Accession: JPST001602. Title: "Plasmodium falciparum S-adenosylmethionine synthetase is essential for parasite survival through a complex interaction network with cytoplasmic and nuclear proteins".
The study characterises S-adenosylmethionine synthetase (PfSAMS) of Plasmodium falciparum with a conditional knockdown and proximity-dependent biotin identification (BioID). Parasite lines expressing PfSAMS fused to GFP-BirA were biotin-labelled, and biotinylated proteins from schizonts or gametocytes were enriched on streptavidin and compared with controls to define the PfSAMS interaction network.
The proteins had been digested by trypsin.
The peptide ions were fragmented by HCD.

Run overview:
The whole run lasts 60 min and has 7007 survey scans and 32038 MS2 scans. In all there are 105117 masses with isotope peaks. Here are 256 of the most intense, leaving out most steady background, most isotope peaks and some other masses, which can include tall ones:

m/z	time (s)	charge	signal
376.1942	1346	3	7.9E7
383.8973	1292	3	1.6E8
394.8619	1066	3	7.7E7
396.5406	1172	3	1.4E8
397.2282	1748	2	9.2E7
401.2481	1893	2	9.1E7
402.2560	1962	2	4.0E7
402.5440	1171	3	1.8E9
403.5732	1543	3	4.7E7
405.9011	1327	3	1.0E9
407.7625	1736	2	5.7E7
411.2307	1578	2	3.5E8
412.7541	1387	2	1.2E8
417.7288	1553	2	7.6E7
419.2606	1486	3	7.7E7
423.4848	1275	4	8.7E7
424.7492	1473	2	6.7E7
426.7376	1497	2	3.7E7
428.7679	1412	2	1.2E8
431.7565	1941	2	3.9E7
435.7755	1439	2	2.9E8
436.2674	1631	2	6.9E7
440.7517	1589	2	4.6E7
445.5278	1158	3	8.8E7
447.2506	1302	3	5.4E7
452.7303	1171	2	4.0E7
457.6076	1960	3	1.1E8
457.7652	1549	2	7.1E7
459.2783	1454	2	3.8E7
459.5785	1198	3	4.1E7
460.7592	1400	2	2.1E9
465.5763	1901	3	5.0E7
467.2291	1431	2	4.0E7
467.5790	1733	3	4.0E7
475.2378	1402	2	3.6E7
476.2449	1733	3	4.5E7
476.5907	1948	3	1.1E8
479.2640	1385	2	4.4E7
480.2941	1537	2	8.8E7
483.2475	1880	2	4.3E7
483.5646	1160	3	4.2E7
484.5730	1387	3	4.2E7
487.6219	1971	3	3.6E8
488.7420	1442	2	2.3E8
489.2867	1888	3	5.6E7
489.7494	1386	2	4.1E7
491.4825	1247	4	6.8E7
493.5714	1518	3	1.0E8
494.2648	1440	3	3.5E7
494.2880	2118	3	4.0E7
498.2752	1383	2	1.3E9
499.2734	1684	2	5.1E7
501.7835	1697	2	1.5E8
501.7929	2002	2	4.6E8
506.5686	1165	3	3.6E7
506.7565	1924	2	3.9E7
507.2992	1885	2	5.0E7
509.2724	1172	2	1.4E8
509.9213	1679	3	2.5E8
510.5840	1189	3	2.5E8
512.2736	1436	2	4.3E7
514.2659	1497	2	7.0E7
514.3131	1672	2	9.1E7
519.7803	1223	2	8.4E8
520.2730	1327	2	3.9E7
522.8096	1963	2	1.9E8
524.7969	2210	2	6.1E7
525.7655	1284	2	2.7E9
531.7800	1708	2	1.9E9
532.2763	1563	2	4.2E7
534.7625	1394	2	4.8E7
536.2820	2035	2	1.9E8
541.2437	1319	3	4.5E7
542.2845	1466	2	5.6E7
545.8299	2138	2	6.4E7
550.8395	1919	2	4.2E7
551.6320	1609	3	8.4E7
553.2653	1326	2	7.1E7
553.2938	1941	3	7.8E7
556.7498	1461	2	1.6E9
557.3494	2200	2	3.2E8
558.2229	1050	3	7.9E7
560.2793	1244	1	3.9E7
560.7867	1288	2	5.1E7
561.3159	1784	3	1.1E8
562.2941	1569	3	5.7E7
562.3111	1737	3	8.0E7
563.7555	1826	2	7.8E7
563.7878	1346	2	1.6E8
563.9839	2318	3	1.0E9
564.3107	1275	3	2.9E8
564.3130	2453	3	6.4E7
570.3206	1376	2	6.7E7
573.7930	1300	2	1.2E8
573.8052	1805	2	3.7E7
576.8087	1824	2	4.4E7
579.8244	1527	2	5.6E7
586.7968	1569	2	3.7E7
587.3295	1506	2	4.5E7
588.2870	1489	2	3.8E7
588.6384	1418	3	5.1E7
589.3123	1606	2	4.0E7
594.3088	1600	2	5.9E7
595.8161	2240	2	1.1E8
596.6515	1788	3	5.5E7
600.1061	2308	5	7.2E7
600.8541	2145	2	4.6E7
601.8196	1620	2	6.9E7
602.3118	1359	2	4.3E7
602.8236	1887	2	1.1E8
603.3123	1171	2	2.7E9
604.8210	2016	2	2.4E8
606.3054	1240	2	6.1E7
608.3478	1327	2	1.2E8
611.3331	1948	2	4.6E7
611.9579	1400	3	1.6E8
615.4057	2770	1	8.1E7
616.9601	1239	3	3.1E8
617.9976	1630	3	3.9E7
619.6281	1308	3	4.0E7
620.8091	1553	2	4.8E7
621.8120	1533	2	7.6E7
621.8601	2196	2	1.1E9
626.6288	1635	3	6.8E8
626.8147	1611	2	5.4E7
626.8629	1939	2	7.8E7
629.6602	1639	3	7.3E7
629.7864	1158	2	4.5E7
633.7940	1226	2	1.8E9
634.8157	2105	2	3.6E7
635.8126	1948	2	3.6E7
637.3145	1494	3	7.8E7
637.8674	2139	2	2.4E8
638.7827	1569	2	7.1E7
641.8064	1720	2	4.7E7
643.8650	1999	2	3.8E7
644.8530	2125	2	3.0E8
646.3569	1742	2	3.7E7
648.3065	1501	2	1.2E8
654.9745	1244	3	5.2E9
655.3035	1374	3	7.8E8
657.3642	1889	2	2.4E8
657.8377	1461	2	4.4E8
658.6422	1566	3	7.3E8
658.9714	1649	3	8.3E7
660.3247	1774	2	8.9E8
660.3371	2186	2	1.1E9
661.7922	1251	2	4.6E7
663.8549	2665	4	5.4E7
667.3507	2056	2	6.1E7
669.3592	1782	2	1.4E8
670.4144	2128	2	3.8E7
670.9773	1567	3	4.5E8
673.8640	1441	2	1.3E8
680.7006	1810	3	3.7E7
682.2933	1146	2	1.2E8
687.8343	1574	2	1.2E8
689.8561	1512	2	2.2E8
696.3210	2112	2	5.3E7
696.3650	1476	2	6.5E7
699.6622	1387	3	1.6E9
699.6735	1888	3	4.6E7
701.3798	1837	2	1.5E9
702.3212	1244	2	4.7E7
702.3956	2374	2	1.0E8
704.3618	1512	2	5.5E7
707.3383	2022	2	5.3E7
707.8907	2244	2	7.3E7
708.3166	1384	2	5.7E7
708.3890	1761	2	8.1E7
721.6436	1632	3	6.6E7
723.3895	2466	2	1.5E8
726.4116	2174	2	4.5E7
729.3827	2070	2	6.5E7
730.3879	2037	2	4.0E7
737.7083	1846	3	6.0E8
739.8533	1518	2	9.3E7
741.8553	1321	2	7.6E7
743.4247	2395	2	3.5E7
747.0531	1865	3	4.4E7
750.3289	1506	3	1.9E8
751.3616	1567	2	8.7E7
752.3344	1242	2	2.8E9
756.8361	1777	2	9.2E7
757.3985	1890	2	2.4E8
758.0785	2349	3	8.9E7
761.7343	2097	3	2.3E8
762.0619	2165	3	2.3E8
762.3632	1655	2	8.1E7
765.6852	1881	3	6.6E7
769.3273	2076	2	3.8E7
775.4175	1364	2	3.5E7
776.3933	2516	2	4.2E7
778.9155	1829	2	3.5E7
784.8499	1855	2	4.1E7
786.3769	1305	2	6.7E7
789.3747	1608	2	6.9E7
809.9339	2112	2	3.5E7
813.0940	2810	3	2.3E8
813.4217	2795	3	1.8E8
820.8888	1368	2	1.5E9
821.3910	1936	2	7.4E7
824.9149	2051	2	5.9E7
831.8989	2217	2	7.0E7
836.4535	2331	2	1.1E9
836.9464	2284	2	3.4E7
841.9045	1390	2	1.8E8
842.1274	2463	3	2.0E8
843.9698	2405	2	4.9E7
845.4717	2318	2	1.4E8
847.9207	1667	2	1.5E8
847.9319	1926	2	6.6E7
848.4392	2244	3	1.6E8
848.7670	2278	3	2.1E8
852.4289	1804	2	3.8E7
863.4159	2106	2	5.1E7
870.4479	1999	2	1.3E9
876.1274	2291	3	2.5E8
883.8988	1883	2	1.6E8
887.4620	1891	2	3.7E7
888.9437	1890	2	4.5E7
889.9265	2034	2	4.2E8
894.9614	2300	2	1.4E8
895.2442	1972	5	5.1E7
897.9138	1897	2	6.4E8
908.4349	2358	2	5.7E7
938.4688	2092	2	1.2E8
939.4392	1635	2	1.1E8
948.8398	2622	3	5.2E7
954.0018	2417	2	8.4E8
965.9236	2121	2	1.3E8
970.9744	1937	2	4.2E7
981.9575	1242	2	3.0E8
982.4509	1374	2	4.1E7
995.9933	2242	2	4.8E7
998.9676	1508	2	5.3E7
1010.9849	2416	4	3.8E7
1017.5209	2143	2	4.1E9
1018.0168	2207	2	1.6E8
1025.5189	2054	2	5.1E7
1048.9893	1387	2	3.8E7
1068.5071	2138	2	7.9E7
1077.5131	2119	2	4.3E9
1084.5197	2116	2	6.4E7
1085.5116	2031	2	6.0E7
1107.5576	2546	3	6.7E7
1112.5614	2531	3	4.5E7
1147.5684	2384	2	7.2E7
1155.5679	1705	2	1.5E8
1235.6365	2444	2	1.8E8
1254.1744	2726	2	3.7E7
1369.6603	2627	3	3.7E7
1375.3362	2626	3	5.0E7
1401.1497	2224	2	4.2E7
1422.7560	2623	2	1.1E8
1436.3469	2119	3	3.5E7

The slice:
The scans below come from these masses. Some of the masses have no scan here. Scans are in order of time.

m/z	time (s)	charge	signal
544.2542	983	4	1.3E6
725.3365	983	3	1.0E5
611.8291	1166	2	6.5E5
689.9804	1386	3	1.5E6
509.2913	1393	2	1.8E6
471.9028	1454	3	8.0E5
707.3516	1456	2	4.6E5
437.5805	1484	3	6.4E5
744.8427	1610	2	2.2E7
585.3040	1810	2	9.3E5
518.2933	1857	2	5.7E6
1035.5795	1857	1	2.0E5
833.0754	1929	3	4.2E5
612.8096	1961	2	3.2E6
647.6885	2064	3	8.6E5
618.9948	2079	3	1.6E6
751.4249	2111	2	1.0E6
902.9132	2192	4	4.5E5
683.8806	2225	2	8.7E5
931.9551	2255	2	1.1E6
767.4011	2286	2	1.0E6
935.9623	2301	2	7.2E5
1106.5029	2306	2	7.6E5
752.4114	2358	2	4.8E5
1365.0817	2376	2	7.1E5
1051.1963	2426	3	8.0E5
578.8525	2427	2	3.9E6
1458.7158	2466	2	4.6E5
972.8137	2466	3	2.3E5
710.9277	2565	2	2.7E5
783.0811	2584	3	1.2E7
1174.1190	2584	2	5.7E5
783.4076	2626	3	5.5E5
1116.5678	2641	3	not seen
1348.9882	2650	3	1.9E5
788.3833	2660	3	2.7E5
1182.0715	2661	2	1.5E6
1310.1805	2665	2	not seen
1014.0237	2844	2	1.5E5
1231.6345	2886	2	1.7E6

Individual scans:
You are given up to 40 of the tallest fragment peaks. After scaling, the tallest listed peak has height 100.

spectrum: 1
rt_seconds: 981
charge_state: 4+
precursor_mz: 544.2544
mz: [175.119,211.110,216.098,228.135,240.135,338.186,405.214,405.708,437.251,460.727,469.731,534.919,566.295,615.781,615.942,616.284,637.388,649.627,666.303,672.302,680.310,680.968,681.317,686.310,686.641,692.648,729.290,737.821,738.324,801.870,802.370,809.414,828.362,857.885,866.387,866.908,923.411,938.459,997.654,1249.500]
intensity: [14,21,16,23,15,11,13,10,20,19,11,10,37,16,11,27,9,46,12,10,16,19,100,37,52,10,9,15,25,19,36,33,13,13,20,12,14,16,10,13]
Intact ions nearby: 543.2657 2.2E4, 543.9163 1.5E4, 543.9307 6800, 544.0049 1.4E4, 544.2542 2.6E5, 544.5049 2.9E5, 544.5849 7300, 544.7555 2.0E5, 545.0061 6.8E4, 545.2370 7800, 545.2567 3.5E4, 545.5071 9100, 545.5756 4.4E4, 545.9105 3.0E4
Suggested sequence: VQTNEKDEYEEKDEVYR - 0.99
Ion assignments: y5 (681.317) | y15 3+ (649.627) | y4 (566.295) | y12 2+ iso1 (802.370) | y6 (809.414) | b12-H2O 2+ (738.324) | b2 (228.135) | b2-NH3 (211.110) | y13 2+ (866.387) | y3 (437.251) | y7-H2O 2+ (460.727) | y12 2+ (801.870) | internal TN (216.098) | y7 (938.459) | y9 2+ (615.781) | y10 2+ (680.310) | y11 2+ (737.821) | y1 (175.119) | y14 2+ (923.411) | y6 2+ (405.214) | y13-NH3 2+ (857.885) | y2 (338.186) | y14 3+ (615.942) | y7 2+ (469.731) | y12 3+ (534.919)

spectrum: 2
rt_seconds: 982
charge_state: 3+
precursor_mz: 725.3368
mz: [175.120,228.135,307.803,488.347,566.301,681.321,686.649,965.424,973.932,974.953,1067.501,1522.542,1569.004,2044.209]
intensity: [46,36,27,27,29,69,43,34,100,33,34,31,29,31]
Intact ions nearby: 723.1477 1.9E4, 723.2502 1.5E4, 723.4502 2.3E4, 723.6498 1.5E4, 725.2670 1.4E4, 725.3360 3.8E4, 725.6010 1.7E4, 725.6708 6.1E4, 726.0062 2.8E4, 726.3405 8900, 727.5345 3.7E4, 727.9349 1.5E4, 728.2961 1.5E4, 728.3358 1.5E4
The same neutral mass as scan 1, at another charge and at about the same time. The peaks in common include that scan's b2, y1, y4 and y5.
Suggested sequence: VQTNEKDEYEEKDEVYR - 0.90
Ion assignments: y15 2+ (973.932) | y5 (681.321) | y1 (175.120) | b2 (228.135) | y8 (1067.501) | y15-NH3 2+ (965.424) | y4 (566.301)

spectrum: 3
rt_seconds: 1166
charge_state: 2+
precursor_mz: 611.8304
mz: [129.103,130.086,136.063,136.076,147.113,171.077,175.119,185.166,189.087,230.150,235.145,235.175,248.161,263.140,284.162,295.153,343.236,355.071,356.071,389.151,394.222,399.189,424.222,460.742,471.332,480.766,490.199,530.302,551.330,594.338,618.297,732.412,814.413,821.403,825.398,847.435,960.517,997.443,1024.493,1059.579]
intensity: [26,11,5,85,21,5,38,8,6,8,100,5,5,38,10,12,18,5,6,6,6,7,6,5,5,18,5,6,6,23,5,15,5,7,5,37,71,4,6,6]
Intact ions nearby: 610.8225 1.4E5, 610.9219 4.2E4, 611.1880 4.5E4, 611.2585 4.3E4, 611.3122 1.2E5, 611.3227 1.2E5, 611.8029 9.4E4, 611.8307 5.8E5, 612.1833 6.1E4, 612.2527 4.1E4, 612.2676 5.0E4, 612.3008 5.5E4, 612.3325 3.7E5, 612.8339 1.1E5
Suggested sequence: YVLDC(cam)TKPVK - 0.99
Ion assignments: a2 (235.145) | Imm-Y (136.076) | y8 (960.517) | b2 (263.140) | y7 (847.435) | y1-H2O (129.103) | y1 (147.113) | y3 (343.236) | y8 2+ (480.766) | y6 (732.412) | y1-NH3 (130.086) | internal TK (230.150) | y9 (1059.579) | y7 2+ (424.222) | internal LDC(cam) (389.151) | y9 2+ (530.302) | y4 (471.332) | internal LDC(cam)T (490.199)

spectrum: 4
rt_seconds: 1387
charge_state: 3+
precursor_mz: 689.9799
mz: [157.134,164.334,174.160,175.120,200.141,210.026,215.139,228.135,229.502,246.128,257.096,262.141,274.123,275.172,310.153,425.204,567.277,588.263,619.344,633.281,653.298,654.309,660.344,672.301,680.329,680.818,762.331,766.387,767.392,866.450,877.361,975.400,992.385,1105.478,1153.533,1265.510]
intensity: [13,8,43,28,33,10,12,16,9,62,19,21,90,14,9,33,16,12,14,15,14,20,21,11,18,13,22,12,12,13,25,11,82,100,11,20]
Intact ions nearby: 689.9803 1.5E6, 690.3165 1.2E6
Suggested sequence: none found

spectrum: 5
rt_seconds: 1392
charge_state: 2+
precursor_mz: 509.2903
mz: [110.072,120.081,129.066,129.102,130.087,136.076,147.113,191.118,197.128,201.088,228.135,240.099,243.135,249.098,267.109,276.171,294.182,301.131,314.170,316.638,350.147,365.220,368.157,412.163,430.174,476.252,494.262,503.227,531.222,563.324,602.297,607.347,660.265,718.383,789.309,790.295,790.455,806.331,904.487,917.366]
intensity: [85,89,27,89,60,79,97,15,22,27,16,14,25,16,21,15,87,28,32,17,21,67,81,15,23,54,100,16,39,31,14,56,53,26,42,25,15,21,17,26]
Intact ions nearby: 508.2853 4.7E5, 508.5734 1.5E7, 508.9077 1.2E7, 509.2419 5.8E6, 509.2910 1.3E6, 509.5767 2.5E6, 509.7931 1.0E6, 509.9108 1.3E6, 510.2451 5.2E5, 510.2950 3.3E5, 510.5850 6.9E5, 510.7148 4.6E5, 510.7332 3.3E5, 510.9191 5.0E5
Suggested sequence: INNLPVGYK - 0.98
Ion assignments: y1 (147.113) | y1-H2O (129.102) | Imm-Y (136.076) | y1-NH3 (130.087) | y5 (563.324) | y8 (904.487) | b2 (228.135) | y7 (790.455)
Further peaks fit a co-eluting peptide: TEHYEEQIEAFK (3+), giving y2 (294.182) | y3 (365.220) | b3 (368.157) | y4 (494.262) | b4 (531.222) | y5 (607.347) | b5 (660.265) | b6 (789.309) | b7 (917.366)

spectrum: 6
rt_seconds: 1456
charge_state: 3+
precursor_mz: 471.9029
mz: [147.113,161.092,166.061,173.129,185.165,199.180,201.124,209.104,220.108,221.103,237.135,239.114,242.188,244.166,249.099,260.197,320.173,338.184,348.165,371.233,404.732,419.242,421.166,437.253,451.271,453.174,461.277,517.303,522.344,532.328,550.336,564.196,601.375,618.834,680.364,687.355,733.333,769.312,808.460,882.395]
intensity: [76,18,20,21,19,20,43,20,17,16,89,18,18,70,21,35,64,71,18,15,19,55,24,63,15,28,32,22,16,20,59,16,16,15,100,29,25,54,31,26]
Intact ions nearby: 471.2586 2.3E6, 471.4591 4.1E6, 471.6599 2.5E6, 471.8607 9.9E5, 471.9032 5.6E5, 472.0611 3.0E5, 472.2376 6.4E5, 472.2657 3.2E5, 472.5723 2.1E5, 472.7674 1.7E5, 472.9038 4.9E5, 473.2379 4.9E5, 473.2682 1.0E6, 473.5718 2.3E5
Suggested sequence: YKELFDDENIK - 0.90
Ion assignments: y1 (147.113) | y2 (260.197) | y6 (733.333) | y2-H2O (242.188)
Further peaks fit a co-eluting peptide: VHTVLISTQHAEDIKYEQLK (5+), giving b2 (237.135) | b3 (338.184) | b4 (437.253) | b5 (550.336) | y5 (680.364) | y6 (808.460)

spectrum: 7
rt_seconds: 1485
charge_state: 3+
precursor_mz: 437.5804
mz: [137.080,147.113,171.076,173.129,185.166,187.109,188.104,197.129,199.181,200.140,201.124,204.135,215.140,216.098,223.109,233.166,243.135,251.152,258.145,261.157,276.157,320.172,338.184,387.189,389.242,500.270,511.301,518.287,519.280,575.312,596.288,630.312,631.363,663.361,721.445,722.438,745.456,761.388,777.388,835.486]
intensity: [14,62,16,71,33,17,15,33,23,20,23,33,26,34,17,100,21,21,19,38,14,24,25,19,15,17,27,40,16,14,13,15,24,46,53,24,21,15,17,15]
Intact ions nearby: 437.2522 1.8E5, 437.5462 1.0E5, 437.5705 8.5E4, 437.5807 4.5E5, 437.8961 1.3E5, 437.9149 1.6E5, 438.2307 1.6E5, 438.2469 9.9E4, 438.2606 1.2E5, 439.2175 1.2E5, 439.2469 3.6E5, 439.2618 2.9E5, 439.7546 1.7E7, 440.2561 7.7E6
Suggested sequence: FINTNPIHINK - 0.99
Ion assignments: a2 (233.166) | y1 (147.113) | y6 (721.445) | b2 (261.157) | y4 (511.301) | y7 (835.486)

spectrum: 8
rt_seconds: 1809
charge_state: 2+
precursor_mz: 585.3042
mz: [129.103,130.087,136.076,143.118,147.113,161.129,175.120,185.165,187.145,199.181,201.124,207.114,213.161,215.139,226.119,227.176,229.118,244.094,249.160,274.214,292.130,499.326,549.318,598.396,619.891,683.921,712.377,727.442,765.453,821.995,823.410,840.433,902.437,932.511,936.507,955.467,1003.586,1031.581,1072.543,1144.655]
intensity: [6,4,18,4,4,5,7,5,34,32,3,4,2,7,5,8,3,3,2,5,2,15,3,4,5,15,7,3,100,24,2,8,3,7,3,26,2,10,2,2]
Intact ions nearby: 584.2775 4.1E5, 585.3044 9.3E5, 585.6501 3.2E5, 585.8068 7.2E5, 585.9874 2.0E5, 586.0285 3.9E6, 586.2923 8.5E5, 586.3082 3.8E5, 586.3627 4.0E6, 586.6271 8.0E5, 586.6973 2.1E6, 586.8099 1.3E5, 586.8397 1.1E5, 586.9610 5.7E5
Suggested sequence: TLDQYNFLR - 0.99
Ion assignments: a2 (187.145) | y7 (955.467) | Imm-Y (136.076) | y6 (840.433) | b2 (215.139) | y5 (712.377) | y1 (175.120) | y4 (549.318) | y6-NH3 (823.410)

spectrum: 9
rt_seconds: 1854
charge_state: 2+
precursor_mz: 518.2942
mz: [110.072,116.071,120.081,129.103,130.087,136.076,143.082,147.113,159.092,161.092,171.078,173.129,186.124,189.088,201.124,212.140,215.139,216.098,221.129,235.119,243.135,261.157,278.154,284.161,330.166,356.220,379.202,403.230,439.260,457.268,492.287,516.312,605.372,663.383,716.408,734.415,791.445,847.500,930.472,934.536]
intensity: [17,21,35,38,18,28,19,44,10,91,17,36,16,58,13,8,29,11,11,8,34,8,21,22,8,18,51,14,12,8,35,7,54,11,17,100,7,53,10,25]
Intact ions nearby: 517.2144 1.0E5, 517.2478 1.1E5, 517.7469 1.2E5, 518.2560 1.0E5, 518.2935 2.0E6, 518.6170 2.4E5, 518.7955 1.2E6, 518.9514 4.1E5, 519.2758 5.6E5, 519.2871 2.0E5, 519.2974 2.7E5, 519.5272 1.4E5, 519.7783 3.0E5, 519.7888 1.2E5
Suggested sequence: TSIEILTMK - 0.99
Ion assignments: y6 (734.415) | a2 (161.092) | b2 (189.088) | y5 (605.372) | y7 (847.500) | y3 (379.202) | y1 (147.113) | y1-H2O (129.103) | internal SI-CO (173.129) | y4 (492.287) | internal IE (243.135) | internal LT (215.139) | y8 (934.536) | b3-H2O (284.161) | y2 (278.154) | internal IEI (356.220) | y1-NH3 (130.087) | y6-H2O (716.408) | b2-H2O (171.078) | internal SI (201.124) | internal EILT (457.268) | internal SIE (330.166)

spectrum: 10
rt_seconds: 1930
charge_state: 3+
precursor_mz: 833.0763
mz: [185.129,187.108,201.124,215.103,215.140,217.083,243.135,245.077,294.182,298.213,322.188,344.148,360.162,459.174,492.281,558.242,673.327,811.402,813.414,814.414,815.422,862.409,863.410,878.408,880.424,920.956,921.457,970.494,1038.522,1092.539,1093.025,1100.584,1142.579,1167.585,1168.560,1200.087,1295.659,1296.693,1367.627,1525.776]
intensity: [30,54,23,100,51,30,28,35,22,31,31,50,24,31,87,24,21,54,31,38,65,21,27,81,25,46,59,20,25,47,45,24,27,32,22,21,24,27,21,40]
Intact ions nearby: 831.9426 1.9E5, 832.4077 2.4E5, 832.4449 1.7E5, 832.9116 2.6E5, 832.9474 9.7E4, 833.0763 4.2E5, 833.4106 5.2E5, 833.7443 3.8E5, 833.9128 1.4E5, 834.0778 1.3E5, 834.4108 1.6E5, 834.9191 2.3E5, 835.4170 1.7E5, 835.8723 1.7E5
Suggested sequence: VDVDEVSEVTEKENITSMPTFK - 0.99
Ion assignments: b2 (215.103) | y4 (492.281) | y16 2+ iso1 (921.457) | a2 (187.108) | y7 (811.402) | internal VDE (344.148) | y19 2+ (1092.539) | y16 2+ (920.956) | y13 (1525.776) | y10 (1167.585) | internal DVDE (459.174) | y9 (1038.522) | b5 (558.242) | y11 (1295.659) | y2 (294.182) | y17 2+ (970.494)

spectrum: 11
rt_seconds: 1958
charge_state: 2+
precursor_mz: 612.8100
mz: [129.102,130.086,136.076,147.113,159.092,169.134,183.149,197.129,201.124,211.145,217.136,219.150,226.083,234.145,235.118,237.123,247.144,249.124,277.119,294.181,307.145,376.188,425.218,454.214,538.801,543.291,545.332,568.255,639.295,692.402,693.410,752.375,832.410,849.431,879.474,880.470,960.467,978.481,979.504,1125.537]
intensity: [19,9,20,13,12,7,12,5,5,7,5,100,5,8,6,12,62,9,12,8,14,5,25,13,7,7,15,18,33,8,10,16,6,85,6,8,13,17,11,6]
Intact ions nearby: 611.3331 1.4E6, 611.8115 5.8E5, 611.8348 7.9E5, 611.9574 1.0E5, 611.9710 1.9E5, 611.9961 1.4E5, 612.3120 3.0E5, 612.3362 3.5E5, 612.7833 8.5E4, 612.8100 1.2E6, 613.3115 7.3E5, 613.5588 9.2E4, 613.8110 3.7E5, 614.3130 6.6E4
Suggested sequence: VFEPLANFC(cam)K - 0.99
Ion assignments: a2 (219.150) | y7 (849.431) | b2 (247.144) | y5 (639.295) | y7 2+ (425.218) | y1-H2O (129.102) | y4 (568.255) | y8 (978.481) | y6 (752.375) | y2 (307.145) | y1 (147.113) | y3 (454.214) | y8-H2O (960.467) | internal FE (277.119) | internal PL-CO (183.149) | y1-NH3 (130.086) | internal FE-CO (249.124) | internal PLANF (543.291) | internal PL (211.145) | y7-NH3 (832.410) | y9 (1125.537) | b3 (376.188)

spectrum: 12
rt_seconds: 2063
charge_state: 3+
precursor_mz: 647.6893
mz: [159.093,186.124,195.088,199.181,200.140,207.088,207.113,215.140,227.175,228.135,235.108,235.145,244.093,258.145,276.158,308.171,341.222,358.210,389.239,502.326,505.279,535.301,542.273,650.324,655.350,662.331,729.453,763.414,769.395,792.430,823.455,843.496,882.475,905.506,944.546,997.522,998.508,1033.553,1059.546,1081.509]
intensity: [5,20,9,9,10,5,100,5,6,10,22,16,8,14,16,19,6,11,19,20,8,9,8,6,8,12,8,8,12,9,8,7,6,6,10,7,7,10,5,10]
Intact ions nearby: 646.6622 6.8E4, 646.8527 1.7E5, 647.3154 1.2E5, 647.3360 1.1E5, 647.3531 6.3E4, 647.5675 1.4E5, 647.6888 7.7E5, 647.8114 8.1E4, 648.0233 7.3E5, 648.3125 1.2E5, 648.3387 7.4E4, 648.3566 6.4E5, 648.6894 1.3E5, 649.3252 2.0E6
Suggested sequence: SFIGHINLDTNNIIIEK - 0.99
Ion assignments: a2 (207.113) | b2 (235.108) | y4 (502.326) | y3 (389.239) | internal IGH (308.171) | y2 (276.158) | y2-H2O (258.145) | b7 (769.395) | internal IN-CO (200.140) | y8 (944.546) | internal IN (228.135) | internal GH (195.088) | internal II-CO (199.181) | y6 (729.453) | b6 (655.350) | b5 (542.273) | b9 (997.522) | y7 (843.496) | b8 (882.475) | internal II (227.175) | internal INL (341.222)

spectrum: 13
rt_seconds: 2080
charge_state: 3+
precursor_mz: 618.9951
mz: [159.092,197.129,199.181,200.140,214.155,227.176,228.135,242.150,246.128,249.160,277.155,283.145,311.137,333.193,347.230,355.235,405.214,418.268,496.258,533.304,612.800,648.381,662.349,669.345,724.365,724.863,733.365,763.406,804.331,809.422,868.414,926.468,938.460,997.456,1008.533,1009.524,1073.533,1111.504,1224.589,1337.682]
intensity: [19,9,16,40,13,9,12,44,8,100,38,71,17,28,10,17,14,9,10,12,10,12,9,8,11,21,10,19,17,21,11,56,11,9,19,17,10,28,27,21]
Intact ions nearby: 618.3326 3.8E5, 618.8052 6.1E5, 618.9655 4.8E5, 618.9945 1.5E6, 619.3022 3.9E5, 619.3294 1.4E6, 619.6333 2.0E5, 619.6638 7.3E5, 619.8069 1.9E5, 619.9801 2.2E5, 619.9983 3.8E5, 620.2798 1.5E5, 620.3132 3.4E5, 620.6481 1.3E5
Suggested sequence: IYIQLLNEDEKYWK - 0.99
Ion assignments: a2 (249.160) | internal IQ (242.150) | internal LN-CO (200.140) | b2 (277.155) | y8 (1111.504) | y2 (333.193) | y9 (1224.589) | y11-NH3 2+ (724.863) | y10 (1337.682) | Imm-W (159.092) | internal IQL (355.235) | internal LL-CO (199.181) | internal YIQ (405.214) | internal IQ-CO (214.155) | internal LN (228.135) | y6 (868.414) | y11-H2O 2+ (724.365) | y3 (496.258) | y9 2+ (612.800) | y11 2+ (733.365) | y7 (997.456) | internal LL (227.176) | y10 2+ (669.345)
Further peaks fit a co-eluting peptide: YFYDMVASLK (2+), giving b2 (311.137) | y3 (347.230) | y4 (418.268) | y7 (763.406) | y8 (926.468) | y9 (1073.533)

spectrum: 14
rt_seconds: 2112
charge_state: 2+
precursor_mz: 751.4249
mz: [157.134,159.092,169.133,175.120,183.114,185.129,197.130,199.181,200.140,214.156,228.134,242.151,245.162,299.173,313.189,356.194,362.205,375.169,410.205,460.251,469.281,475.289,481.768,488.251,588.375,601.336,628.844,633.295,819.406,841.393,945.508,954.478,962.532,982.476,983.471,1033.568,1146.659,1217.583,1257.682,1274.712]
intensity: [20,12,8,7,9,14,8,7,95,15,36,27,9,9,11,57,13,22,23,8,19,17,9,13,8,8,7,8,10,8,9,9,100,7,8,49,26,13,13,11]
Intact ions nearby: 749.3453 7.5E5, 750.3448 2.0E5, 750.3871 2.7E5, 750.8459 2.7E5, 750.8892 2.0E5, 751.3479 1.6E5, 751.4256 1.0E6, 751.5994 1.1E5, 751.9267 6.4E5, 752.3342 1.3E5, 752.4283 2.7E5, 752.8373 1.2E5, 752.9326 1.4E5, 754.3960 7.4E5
Suggested sequence: NIQLAPYNILNTK - 0.99
Ion assignments: y8 (962.532) | a2 (200.140) | b3 (356.194) | y9 (1033.568) | b2 (228.134) | internal IQ (242.151) | y10 (1146.659) | internal PYN (375.169) | internal LA-CO (157.134) | b4 (469.281) | y4 (475.289) | internal IQ-CO (214.156) | internal LA (185.129) | y11-NH3 (1257.682) | internal PYNI (488.251) | y3 (362.205) | y11 (1274.712) | internal QLA (313.189) | y8 2+ (481.768) | y8-NH3 (945.508) | internal PYNIL (601.336) | y5 (588.375)

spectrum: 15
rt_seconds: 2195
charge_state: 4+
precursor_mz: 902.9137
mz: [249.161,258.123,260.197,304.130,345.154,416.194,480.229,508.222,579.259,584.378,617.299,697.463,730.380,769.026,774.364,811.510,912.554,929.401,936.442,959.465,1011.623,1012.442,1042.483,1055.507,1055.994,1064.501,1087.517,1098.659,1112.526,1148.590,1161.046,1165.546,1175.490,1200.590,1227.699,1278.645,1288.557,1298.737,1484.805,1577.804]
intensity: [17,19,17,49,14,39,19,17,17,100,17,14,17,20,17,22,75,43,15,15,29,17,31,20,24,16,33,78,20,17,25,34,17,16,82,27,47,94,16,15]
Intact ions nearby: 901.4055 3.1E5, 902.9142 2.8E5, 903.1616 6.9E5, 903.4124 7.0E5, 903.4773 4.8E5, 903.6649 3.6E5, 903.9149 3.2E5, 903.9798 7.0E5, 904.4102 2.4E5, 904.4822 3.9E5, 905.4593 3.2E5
Suggested sequence: IYDIHDGDIMDPNSDDDIINHIQNDIVNNDR - 0.90
Ion assignments: b11 (1288.557) | b8 (929.401) | y9 (1087.517) | b9 (1042.483) | y20 2+ (1161.046) | y18 2+ (1055.507) | y19 2+ (1112.526) | y8 2+ (480.229) | y6 (730.380) | y20 3+ (774.364) | y5 (617.299) | a2 (249.161) | y10 (1200.590) | y8 (959.465)
Further peaks fit a co-eluting peptide: YSAWAESVTNLPQVIK (2+), giving y2 (260.197) | b4 (508.222) | b5 (579.259) | y5 (584.378) | y6 (697.463) | y7 (811.510) | y8 (912.554) | y9 (1011.623) | y10 (1098.659) | y11 (1227.699) | y12 (1298.737) | y13 (1484.805)

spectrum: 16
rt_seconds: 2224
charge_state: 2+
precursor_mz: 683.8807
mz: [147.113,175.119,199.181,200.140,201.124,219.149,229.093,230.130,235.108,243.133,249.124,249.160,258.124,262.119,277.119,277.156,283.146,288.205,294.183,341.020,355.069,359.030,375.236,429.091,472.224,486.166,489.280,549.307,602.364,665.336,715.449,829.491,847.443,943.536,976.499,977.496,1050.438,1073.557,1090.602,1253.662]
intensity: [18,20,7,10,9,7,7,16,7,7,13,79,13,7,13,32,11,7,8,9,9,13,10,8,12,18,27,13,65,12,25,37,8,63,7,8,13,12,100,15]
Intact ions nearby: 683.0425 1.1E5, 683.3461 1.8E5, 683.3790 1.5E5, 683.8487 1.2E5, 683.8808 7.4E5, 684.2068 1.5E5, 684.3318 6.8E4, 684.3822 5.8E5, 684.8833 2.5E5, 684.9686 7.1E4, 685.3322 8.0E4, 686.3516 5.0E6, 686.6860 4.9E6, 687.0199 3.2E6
Suggested sequence: IYFNNIINSIR - 0.99
Ion assignments: y9 (1090.602) | a2 (249.160) | y5 (602.364) | y8 (943.536) | y7 (829.491) | b2 (277.156) | y4 (489.280) | y6 (715.449) | y1 (175.119) | y10 (1253.662) | y3 (375.236) | internal SI (201.124) | y2 (288.205) | internal NN (229.093) | internal FN (262.119)

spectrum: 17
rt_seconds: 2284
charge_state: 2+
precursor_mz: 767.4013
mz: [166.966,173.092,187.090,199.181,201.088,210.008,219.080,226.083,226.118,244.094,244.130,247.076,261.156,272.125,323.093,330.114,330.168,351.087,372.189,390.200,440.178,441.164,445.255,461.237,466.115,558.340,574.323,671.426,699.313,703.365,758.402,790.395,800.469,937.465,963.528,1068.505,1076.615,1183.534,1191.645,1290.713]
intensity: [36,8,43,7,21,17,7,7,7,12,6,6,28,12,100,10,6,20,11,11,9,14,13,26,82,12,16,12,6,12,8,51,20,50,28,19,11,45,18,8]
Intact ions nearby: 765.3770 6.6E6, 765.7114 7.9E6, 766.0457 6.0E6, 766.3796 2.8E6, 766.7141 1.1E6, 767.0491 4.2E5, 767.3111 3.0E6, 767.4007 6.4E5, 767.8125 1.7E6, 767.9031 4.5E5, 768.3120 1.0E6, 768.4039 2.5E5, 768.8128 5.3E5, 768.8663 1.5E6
Suggested sequence: QDVDLYEILGVNR - 0.99
Ion assignments: y8 (963.528) | y7 (800.469) | y10 (1191.645) | b4-NH3 (441.164) | y4 (445.255) | b2 (244.094) | y12 2+ (703.365) | y6 (671.426) | y5 (558.340) | y9 (1076.615) | b4-H2O (440.178) | precursor-H2O 2+ (758.402) | y11 (1290.713) | b2-H2O (226.083)

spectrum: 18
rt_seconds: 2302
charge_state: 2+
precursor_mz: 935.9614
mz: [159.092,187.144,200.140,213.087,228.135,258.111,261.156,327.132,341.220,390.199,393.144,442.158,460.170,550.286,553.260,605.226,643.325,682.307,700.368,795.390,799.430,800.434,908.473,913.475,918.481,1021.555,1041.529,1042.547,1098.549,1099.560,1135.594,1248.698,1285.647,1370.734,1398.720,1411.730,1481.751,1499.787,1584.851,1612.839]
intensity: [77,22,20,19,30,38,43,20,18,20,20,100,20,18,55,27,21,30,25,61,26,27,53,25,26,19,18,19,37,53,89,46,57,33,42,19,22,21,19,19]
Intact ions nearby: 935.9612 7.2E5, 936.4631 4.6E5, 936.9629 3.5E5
Suggested sequence: ETNDYINIILEYENK - 0.99
Ion assignments: b4-H2O (442.158) | y9 (1135.594) | y6 (795.390) | y4 (553.260) | y7 (908.473) | y10 (1248.698) | y2 (261.156) | y5 (682.307) | internal IN (228.135) | b5-H2O (605.226) | y3 (390.199) | b3-H2O (327.132) | internal IN-CO (200.140) | internal NDY (393.144) | b4 (460.170) | y11 (1411.730) | b2-H2O (213.087) | y8 (1021.555) | internal INI (341.220)

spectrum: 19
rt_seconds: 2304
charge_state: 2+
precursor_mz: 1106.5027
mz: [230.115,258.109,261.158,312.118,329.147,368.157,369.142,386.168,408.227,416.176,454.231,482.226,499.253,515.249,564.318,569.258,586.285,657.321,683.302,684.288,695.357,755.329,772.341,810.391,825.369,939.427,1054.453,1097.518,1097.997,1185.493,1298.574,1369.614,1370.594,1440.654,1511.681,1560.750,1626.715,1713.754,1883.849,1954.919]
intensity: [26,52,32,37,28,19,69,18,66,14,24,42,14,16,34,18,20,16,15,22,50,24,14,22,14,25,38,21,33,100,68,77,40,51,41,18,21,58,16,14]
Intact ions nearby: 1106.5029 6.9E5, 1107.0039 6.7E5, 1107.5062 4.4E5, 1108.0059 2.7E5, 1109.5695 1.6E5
Suggested sequence: QEAGLSDAAAIMDEDMGVFNK - 0.99
Ion assignments: y10 (1185.493) | y12 (1369.614) | b4-NH3 (369.142) | y11 (1298.574) | y3 (408.227) | y16 (1713.754) | b2 (258.109) | y13 (1440.654) | y6 (695.357) | b5-NH3 (482.226) | y14 (1511.681) | y9 (1054.453) | b3-NH3 (312.118) | y5 (564.318) | precursor-NH3 2+ (1097.997) | y2 (261.158) | b3 (329.147) | a2 (230.115) | y8 (939.427) | b8-NH3 (755.329) | b7-NH3 (684.288) | y7 (810.391) | y15 (1626.715) | b6 (586.285) | b4-H2O (368.157) | b6-NH3 (569.258) | b4 (386.168) | y18 (1883.849) | b7-H2O (683.302) | b9-H2O (825.369) | b5 (499.253) | b8 (772.341)

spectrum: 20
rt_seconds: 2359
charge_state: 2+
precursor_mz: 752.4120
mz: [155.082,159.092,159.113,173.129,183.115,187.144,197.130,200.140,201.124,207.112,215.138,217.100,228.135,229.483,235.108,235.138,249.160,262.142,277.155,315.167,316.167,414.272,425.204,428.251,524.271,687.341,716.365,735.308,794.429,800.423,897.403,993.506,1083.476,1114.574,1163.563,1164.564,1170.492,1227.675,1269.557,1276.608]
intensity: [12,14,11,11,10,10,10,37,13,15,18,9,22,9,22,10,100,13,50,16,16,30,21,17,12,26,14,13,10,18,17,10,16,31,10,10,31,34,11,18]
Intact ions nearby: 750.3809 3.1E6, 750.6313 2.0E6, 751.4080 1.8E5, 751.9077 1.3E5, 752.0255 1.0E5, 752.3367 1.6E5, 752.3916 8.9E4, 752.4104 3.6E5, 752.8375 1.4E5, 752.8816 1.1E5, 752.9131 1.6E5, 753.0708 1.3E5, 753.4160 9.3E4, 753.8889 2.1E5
Suggested sequence: YLLSNIIYVYDK - 0.99
Ion assignments: a2 (249.160) | b2 (277.155) | y10 (1227.675) | y9 (1114.574) | y5 (687.341) | y3 (425.204) | y6 (800.423) | internal LLSN (428.251) | internal LSN (315.167) | y2 (262.142) | y4 (524.271)

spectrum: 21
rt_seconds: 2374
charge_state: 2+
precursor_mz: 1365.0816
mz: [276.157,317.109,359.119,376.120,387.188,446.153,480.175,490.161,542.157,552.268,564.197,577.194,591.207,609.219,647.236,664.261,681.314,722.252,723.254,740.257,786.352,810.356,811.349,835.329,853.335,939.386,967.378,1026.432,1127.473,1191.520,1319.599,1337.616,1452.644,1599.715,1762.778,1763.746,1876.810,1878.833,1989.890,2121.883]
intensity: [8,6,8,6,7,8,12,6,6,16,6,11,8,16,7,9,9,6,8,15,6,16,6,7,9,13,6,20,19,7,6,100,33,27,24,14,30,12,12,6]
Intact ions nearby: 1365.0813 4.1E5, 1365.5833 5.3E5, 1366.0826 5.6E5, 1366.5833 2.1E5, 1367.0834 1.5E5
Suggested sequence: YSNDEMINYFDPLTSEEEFEEK - 0.99
Ion assignments: y11 (1337.616) | y12 (1452.644) | y15 (1876.810) | y13 (1599.715) | y14 (1762.778) | y8 (1026.432) | y9 (1127.473) | y4 (552.268) | b5 (609.219) | y6 (810.356) | b6 (740.257) | y7 (939.386) | y16 (1989.890) | b4 (480.175) | y5 (681.314) | b7 (853.335) | y2 (276.157) | b5-H2O (591.207) | internal NDE (359.119) | internal SNDE (446.153) | y3-H2O (387.188) | b7-H2O (835.329) | y11-H2O (1319.599) | b6-H2O (722.252) | internal SND (317.109) | internal DEM (376.120) | b8 (967.378) | internal NDEM (490.161)

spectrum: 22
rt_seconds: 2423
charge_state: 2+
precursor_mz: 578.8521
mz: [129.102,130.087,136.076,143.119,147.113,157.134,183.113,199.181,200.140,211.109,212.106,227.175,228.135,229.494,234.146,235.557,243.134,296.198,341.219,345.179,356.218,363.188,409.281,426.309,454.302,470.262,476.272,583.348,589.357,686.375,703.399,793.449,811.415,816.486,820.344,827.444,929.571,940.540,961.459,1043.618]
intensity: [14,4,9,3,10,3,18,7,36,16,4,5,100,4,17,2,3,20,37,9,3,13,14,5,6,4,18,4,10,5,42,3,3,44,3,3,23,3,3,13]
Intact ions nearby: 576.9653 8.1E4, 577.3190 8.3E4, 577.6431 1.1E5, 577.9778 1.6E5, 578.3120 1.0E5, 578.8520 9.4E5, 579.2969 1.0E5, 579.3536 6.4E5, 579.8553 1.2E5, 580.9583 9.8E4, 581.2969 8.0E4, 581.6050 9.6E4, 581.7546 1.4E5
Suggested sequence: LNIINLLESK - 0.99
Ion assignments: b2 (228.135) | y7 (816.486) | y6 (703.399) | b3 (341.219) | a2 (200.140) | y8 (929.571) | y4 (476.272) | y2 (234.146) | b2-NH3 (211.109) | y1-H2O (129.102) | y3 (363.188) | y9 (1043.618) | y5 (589.357) | y1 (147.113) | y3-H2O (345.179) | internal II-CO (199.181) | b4 (454.302) | internal II (227.175) | a4 (426.309) | y6-NH3 (686.375) | internal NLLE (470.262) | y1-NH3 (130.087) | internal LLE (356.218) | internal LE (243.134)

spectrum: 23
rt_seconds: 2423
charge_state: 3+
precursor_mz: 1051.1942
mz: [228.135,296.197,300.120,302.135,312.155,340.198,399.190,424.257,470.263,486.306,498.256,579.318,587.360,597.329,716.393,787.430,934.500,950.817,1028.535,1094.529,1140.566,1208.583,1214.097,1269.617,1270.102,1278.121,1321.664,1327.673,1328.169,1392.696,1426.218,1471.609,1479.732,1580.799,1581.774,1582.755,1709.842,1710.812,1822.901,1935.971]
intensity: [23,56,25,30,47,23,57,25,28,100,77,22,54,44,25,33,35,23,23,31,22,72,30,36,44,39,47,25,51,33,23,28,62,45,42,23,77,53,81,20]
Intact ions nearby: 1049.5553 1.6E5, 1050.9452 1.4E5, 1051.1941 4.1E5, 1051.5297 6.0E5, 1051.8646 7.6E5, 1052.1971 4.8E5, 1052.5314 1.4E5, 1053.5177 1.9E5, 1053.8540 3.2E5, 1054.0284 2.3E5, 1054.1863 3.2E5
Suggested sequence: VSDPVVQFNETIIETSALNC(cam)FAETPNKK - 0.99
Ion assignments: y4 (486.306) | y16 (1822.901) | y15 (1709.842) | b5 (498.256) | y10 (1208.583) | y13 (1479.732) | b4 (399.190) | internal PVV (296.197) | y5 (587.360) | y23 2+ iso1 (1328.169) | internal DPV (312.155) | y11 (1321.664) | y14 (1580.799) | b6 (597.329) | y22 2+ (1278.121) | y22-NH3 2+ (1269.617) | y8 (934.500) | y7 (787.430) | y12 (1392.696) | y9 (1094.529) | y21 2+ (1214.097) | b3 (302.135) | a5 (470.263) | y23 2+ (1327.673) | internal SDP (300.120) | y6 (716.393) | internal PVVQ (424.257) | internal VQ (228.135) | internal PNK (340.198) | y25 3+ (950.817) | b6-H2O (579.318) | y20 2+ (1140.566) | y17 (1935.971)

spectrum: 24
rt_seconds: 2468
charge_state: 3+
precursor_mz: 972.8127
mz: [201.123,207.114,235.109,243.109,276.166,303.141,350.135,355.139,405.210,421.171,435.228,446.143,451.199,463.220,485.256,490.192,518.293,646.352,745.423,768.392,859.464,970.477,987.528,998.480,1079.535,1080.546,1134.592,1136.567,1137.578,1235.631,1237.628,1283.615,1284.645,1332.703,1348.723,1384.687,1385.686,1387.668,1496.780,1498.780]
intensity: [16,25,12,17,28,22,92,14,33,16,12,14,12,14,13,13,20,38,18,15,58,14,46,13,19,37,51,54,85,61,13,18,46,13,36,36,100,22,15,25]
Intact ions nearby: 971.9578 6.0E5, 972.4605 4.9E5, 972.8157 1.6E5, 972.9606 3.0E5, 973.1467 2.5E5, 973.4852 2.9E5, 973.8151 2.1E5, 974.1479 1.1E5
Suggested sequence: AYDIAGPYNDVNQFLTFQNVQIETR - 0.99
Ion assignments: b3 (350.135) | y10 (1235.631) | y7 (859.464) | y9 (1134.592) | y8 (987.528) | y5 (646.352) | y11 (1348.723) | y3 (405.210) | y2 (276.166) | a2 (207.114) | y4 (518.293) | y6 (745.423) | internal NQ (243.109) | b4 (463.220) | y8-H2O 2+ (485.256) | internal PYND (490.192) | a4 (435.228) | b2 (235.109)
Further peaks fit a co-eluting peptide: GNNC(cam)ITFGPDVTEMFLK (2+), giving b4 (446.143) | y6 (768.392) | y10 (1136.567) | y12 (1384.687)

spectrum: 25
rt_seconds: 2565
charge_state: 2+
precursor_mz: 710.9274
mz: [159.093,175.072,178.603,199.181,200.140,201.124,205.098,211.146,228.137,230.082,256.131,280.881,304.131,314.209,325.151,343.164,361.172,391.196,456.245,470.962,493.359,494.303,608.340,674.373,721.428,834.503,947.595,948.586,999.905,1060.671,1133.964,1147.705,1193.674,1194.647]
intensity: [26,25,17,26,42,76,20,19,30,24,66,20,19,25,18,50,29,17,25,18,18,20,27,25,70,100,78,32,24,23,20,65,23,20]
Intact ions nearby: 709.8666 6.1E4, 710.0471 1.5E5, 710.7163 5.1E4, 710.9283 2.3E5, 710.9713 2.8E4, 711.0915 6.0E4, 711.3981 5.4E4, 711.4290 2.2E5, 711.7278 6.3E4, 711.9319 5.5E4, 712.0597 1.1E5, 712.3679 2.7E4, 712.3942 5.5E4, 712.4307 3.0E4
Suggested sequence: SSVSLLLLNYALK - 0.99
Ion assignments: y7 (834.503) | y8 (947.595) | internal SL (201.124) | y6 (721.428) | b3-H2O (256.131) | y10 (1147.705) | b4-H2O (343.164) | internal LN-CO (200.140) | internal LN (228.137) | b4 (361.172) | y5 (608.340) | b2 (175.072) | b5-H2O (456.245) | y3-NH3 (314.209) | y9 (1060.671) | y4 (494.303) | internal LNY (391.196)

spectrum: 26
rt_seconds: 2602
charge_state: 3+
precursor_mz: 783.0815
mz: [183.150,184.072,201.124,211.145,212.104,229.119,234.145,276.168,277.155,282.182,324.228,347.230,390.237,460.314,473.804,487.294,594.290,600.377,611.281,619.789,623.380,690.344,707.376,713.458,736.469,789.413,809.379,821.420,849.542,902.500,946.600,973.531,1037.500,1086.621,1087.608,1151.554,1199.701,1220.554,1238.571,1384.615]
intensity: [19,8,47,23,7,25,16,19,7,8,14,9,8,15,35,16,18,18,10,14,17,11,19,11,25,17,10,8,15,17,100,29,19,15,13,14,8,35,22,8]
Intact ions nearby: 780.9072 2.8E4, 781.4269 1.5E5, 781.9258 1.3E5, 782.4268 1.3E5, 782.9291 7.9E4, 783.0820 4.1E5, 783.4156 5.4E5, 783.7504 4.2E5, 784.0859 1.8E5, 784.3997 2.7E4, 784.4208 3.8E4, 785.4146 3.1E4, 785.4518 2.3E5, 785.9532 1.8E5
Suggested sequence: DIVEHINTDNSYPLLYLLSK - 0.99
Ion assignments: y8 (946.600) | a2 (201.124) | b11-H2O (1220.554) | y8 2+ (473.804) | b2 (229.119) | y6 (736.469) | internal PL (211.145) | b11 (1238.571) | b9 (1037.500) | b6 (707.376) | internal PL-CO (183.150) | internal PLLYL (600.377) | b5 (594.290) | y5 (623.380) | y2 (234.145) | internal YPLL (487.294) | y7 (849.542) | y4 (460.314) | b11 2+ (619.789) | internal PLL (324.228) | internal PLLYLL (713.458) | b11-NH3 2+ (611.281) | y3 (347.230) | b12-NH3 (1384.615) | b7 (821.420) | internal LLY (390.237) | internal LY (277.155)

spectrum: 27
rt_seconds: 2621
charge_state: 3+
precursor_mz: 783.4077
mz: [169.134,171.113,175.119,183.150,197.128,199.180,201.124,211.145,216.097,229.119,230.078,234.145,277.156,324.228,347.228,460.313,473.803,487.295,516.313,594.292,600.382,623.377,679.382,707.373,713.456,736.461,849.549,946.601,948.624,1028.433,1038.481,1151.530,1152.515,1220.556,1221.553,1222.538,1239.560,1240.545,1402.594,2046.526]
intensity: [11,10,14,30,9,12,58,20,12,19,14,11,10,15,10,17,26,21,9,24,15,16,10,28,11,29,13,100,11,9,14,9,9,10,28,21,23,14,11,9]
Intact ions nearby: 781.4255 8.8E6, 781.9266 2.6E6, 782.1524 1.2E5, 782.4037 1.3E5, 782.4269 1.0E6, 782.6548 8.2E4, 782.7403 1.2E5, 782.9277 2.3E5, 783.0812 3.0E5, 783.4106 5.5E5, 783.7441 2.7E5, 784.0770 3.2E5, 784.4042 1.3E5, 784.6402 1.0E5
Against scan 26, this peptide measures about 0.98 Da heavier. Recurring here: scan 26's y2, y3, y4, y5, y6, y7, y8 and y8 2+. Shifted by that mass: that scan's b9 to 1038.481, b11 to 1239.560.
Suggested sequence: DIVEHIN(deam)TDNSYPLLYLLSK - 0.85; alternatively DIVEHINTDN(deam)SYPLLYLLSK - 0.10
Ion assignments for the first candidate: y8 (946.601) | a2 (201.124) | internal PL-CO (183.150) | y6 (736.461) | b11-H2O (1221.553) | b6 (707.373) | y8 2+ (473.803) | b5 (594.292) | b11 (1239.560) | b11-NH3 (1222.538) | internal YPLL (487.295) | internal PL (211.145) | b2 (229.119) | y4 (460.313) | y5 (623.377) | internal PLL (324.228) | internal DN (230.078) | b9 (1038.481) | y7 (849.549) | internal PLLYLL (713.456) | y2 (234.145) | b12 (1402.594) | internal LY (277.156) | a6 (679.382) | y3 (347.228) | b10 (1152.515)

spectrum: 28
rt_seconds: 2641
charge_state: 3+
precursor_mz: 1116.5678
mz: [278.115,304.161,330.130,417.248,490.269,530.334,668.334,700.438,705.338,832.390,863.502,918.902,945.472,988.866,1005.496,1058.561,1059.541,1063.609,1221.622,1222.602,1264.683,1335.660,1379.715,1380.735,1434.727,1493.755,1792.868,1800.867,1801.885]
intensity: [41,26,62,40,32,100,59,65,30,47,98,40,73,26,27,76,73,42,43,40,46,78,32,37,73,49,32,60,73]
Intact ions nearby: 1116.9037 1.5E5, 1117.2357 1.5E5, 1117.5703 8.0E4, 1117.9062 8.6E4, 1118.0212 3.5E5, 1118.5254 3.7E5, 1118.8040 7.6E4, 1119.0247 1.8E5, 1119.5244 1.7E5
Suggested sequence: ITTYHSEIIYNVLGSYNDSNSLYGILLER - 0.99
Ion assignments: y4 (530.334) | y7 (863.502) | b11 (1335.660) | b9 (1058.561) | b8 (945.472) | y16 iso1 (1801.885) | b12 (1434.727) | y6 (700.438) | y16 (1800.867) | b11 2+ (668.334) | y13 (1493.755) | b7 (832.390) | y11 (1264.683) | b10 (1221.622) | y9 (1063.609) | internal YN (278.115) | y3 (417.248) | internal IYNV (490.269) | y12 (1379.715) | y2 (304.161)

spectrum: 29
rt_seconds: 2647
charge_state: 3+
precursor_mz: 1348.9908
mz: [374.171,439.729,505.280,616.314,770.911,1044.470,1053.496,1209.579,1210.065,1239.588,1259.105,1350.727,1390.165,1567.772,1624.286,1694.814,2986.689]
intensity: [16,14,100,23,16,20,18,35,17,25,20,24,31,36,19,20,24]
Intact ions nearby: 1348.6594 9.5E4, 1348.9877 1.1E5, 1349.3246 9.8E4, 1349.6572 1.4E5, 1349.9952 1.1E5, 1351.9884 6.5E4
Suggested sequence: SSGAAFNYLNQIYVVGGIDNEHN(deam)ILDSVEQYQPFNK - 0.40; alternatively SSGAAFNYLNQIYVVGGIDN(deam)EHNILDSVEQYQPFNK - 0.40; alternatively another sequence or form - 0.20
Ion assignments for the first candidate: y4 (505.280) | y27 2+ (1567.772) | y21 2+ (1209.579) | y24 2+ (1390.165) | y10 (1239.588) | y5-NH3 (616.314) | y22 2+ (1259.105) | y28 2+ (1624.286) | y8 (1053.496) | b5 (374.171)

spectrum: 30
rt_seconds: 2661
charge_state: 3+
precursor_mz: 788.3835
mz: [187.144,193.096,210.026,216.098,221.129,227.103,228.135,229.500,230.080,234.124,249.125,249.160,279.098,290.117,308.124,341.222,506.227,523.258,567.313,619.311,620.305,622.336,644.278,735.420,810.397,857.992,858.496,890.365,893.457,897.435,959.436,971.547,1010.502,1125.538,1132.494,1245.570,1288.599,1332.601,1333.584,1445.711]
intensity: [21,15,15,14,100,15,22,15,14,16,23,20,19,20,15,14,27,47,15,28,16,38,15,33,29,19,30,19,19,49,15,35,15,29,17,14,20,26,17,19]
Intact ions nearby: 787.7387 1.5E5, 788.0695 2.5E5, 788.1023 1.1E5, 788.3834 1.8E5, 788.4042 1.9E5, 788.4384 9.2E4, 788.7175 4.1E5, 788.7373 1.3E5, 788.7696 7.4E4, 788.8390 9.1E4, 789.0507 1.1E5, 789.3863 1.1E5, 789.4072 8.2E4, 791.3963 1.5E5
Suggested sequence: IYDNILEDVYDLSNESYGIK - 0.90
Ion assignments: y8 (897.435) | y7 (810.397) | y10 (1125.538) | b5 (619.311) | b4 (506.227) | y11 (1288.599) | a2 (249.160) | y5 (567.313) | b8-NH3 (959.436) | internal SYG (308.124) | y9 (1010.502)

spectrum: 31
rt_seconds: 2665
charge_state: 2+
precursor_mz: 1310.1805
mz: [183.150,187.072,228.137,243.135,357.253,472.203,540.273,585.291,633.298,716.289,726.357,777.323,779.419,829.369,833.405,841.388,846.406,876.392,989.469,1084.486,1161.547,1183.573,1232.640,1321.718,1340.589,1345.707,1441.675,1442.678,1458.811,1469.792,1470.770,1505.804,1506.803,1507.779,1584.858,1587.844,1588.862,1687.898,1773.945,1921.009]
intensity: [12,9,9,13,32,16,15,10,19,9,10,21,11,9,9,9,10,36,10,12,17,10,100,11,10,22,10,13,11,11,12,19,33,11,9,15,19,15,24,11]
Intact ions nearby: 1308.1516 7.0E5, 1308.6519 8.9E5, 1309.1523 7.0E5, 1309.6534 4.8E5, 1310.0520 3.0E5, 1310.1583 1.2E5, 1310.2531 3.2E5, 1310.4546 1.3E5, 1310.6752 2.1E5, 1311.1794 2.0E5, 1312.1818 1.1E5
Suggested sequence: IEDNLNFSVEIIPLQDC(cam)YVPIK - 0.99
Ion assignments: y10 (1232.640) | y3 (357.253) | y15 (1773.945) | y11 (1345.707) | internal PLQDC(cam)Y (777.323) | b10 (1161.547) | b4 (472.203) | y13 (1587.844) | b2 (243.135) | y12 (1458.811) | y6 (779.419) | y16 (1921.009) | b7 (846.406) | b5 (585.291) | b7-NH3 (829.369) | internal NL (228.137)

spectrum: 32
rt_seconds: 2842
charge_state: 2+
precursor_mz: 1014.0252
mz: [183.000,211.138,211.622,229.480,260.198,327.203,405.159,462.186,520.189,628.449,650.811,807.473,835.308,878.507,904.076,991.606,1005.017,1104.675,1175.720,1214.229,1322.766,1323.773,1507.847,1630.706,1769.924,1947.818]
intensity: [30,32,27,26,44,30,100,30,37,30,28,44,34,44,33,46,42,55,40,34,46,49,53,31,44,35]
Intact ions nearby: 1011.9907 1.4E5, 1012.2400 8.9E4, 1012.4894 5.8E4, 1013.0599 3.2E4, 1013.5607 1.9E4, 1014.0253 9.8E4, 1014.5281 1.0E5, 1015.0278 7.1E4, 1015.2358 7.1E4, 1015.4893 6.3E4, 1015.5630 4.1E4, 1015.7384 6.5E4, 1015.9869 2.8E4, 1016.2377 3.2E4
Suggested sequence: C(cam)PFN(deam)GQFAILAGVYEVIK - 0.90
Ion assignments: b3 (405.159) | y10 (1104.675) | y14 (1507.847) | y12 iso1 (1323.773) | y9 (991.606) | y12 (1322.766) | y16 (1769.924) | y2 (260.198) | y7 (807.473) | y8 (878.507) | precursor-H2O 2+ (1005.017) | y11 (1175.720) | b4 (520.189) | b7-NH3 (835.308)

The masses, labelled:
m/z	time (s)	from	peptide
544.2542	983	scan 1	VQTNEKDEYEEKDEVYR
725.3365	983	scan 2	VQTNEKDEYEEKDEVYR
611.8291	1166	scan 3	YVLDC(cam)TKPVK
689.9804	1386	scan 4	not assigned
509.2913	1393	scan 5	INNLPVGYK
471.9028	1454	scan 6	YKELFDDENIK
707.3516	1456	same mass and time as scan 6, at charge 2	YKELFDDENIK
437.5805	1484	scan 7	FINTNPIHINK
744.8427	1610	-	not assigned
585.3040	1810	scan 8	TLDQYNFLR
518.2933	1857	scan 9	TSIEILTMK
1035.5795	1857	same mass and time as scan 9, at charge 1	TSIEILTMK
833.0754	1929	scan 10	VDVDEVSEVTEKENITSMPTFK
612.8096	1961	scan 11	VFEPLANFC(cam)K
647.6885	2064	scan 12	SFIGHINLDTNNIIIEK
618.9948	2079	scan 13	IYIQLLNEDEKYWK
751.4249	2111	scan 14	NIQLAPYNILNTK
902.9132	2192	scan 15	IYDIHDGDIMDPNSDDDIINHIQNDIVNNDR
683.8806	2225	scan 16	IYFNNIINSIR
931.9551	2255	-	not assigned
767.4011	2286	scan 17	QDVDLYEILGVNR
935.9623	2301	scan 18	ETNDYINIILEYENK
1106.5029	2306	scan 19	QEAGLSDAAAIMDEDMGVFNK
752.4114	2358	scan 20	YLLSNIIYVYDK
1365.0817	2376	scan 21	YSNDEMINYFDPLTSEEEFEEK
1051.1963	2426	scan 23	VSDPVVQFNETIIETSALNC(cam)FAETPNKK
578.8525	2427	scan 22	LNIINLLESK
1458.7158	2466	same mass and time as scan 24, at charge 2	AYDIAGPYNDVNQFLTFQNVQIETR
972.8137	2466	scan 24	AYDIAGPYNDVNQFLTFQNVQIETR
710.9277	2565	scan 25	SSVSLLLLNYALK
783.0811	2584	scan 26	DIVEHINTDNSYPLLYLLSK
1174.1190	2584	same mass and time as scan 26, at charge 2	DIVEHINTDNSYPLLYLLSK
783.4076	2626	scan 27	DIVEHIN(deam)TDNSYPLLYLLSK (site uncertain)
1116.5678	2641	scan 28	ITTYHSEIIYNVLGSYNDSNSLYGILLER
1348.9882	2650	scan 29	SSGAAFNYLNQIYVVGGIDNEHN(deam)ILDSVEQYQPFNK (only a guess)
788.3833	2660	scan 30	IYDNILEDVYDLSNESYGIK
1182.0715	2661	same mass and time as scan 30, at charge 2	IYDNILEDVYDLSNESYGIK
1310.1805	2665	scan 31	IEDNLNFSVEIIPLQDC(cam)YVPIK
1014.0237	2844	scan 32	C(cam)PFN(deam)GQFAILAGVYEVIK
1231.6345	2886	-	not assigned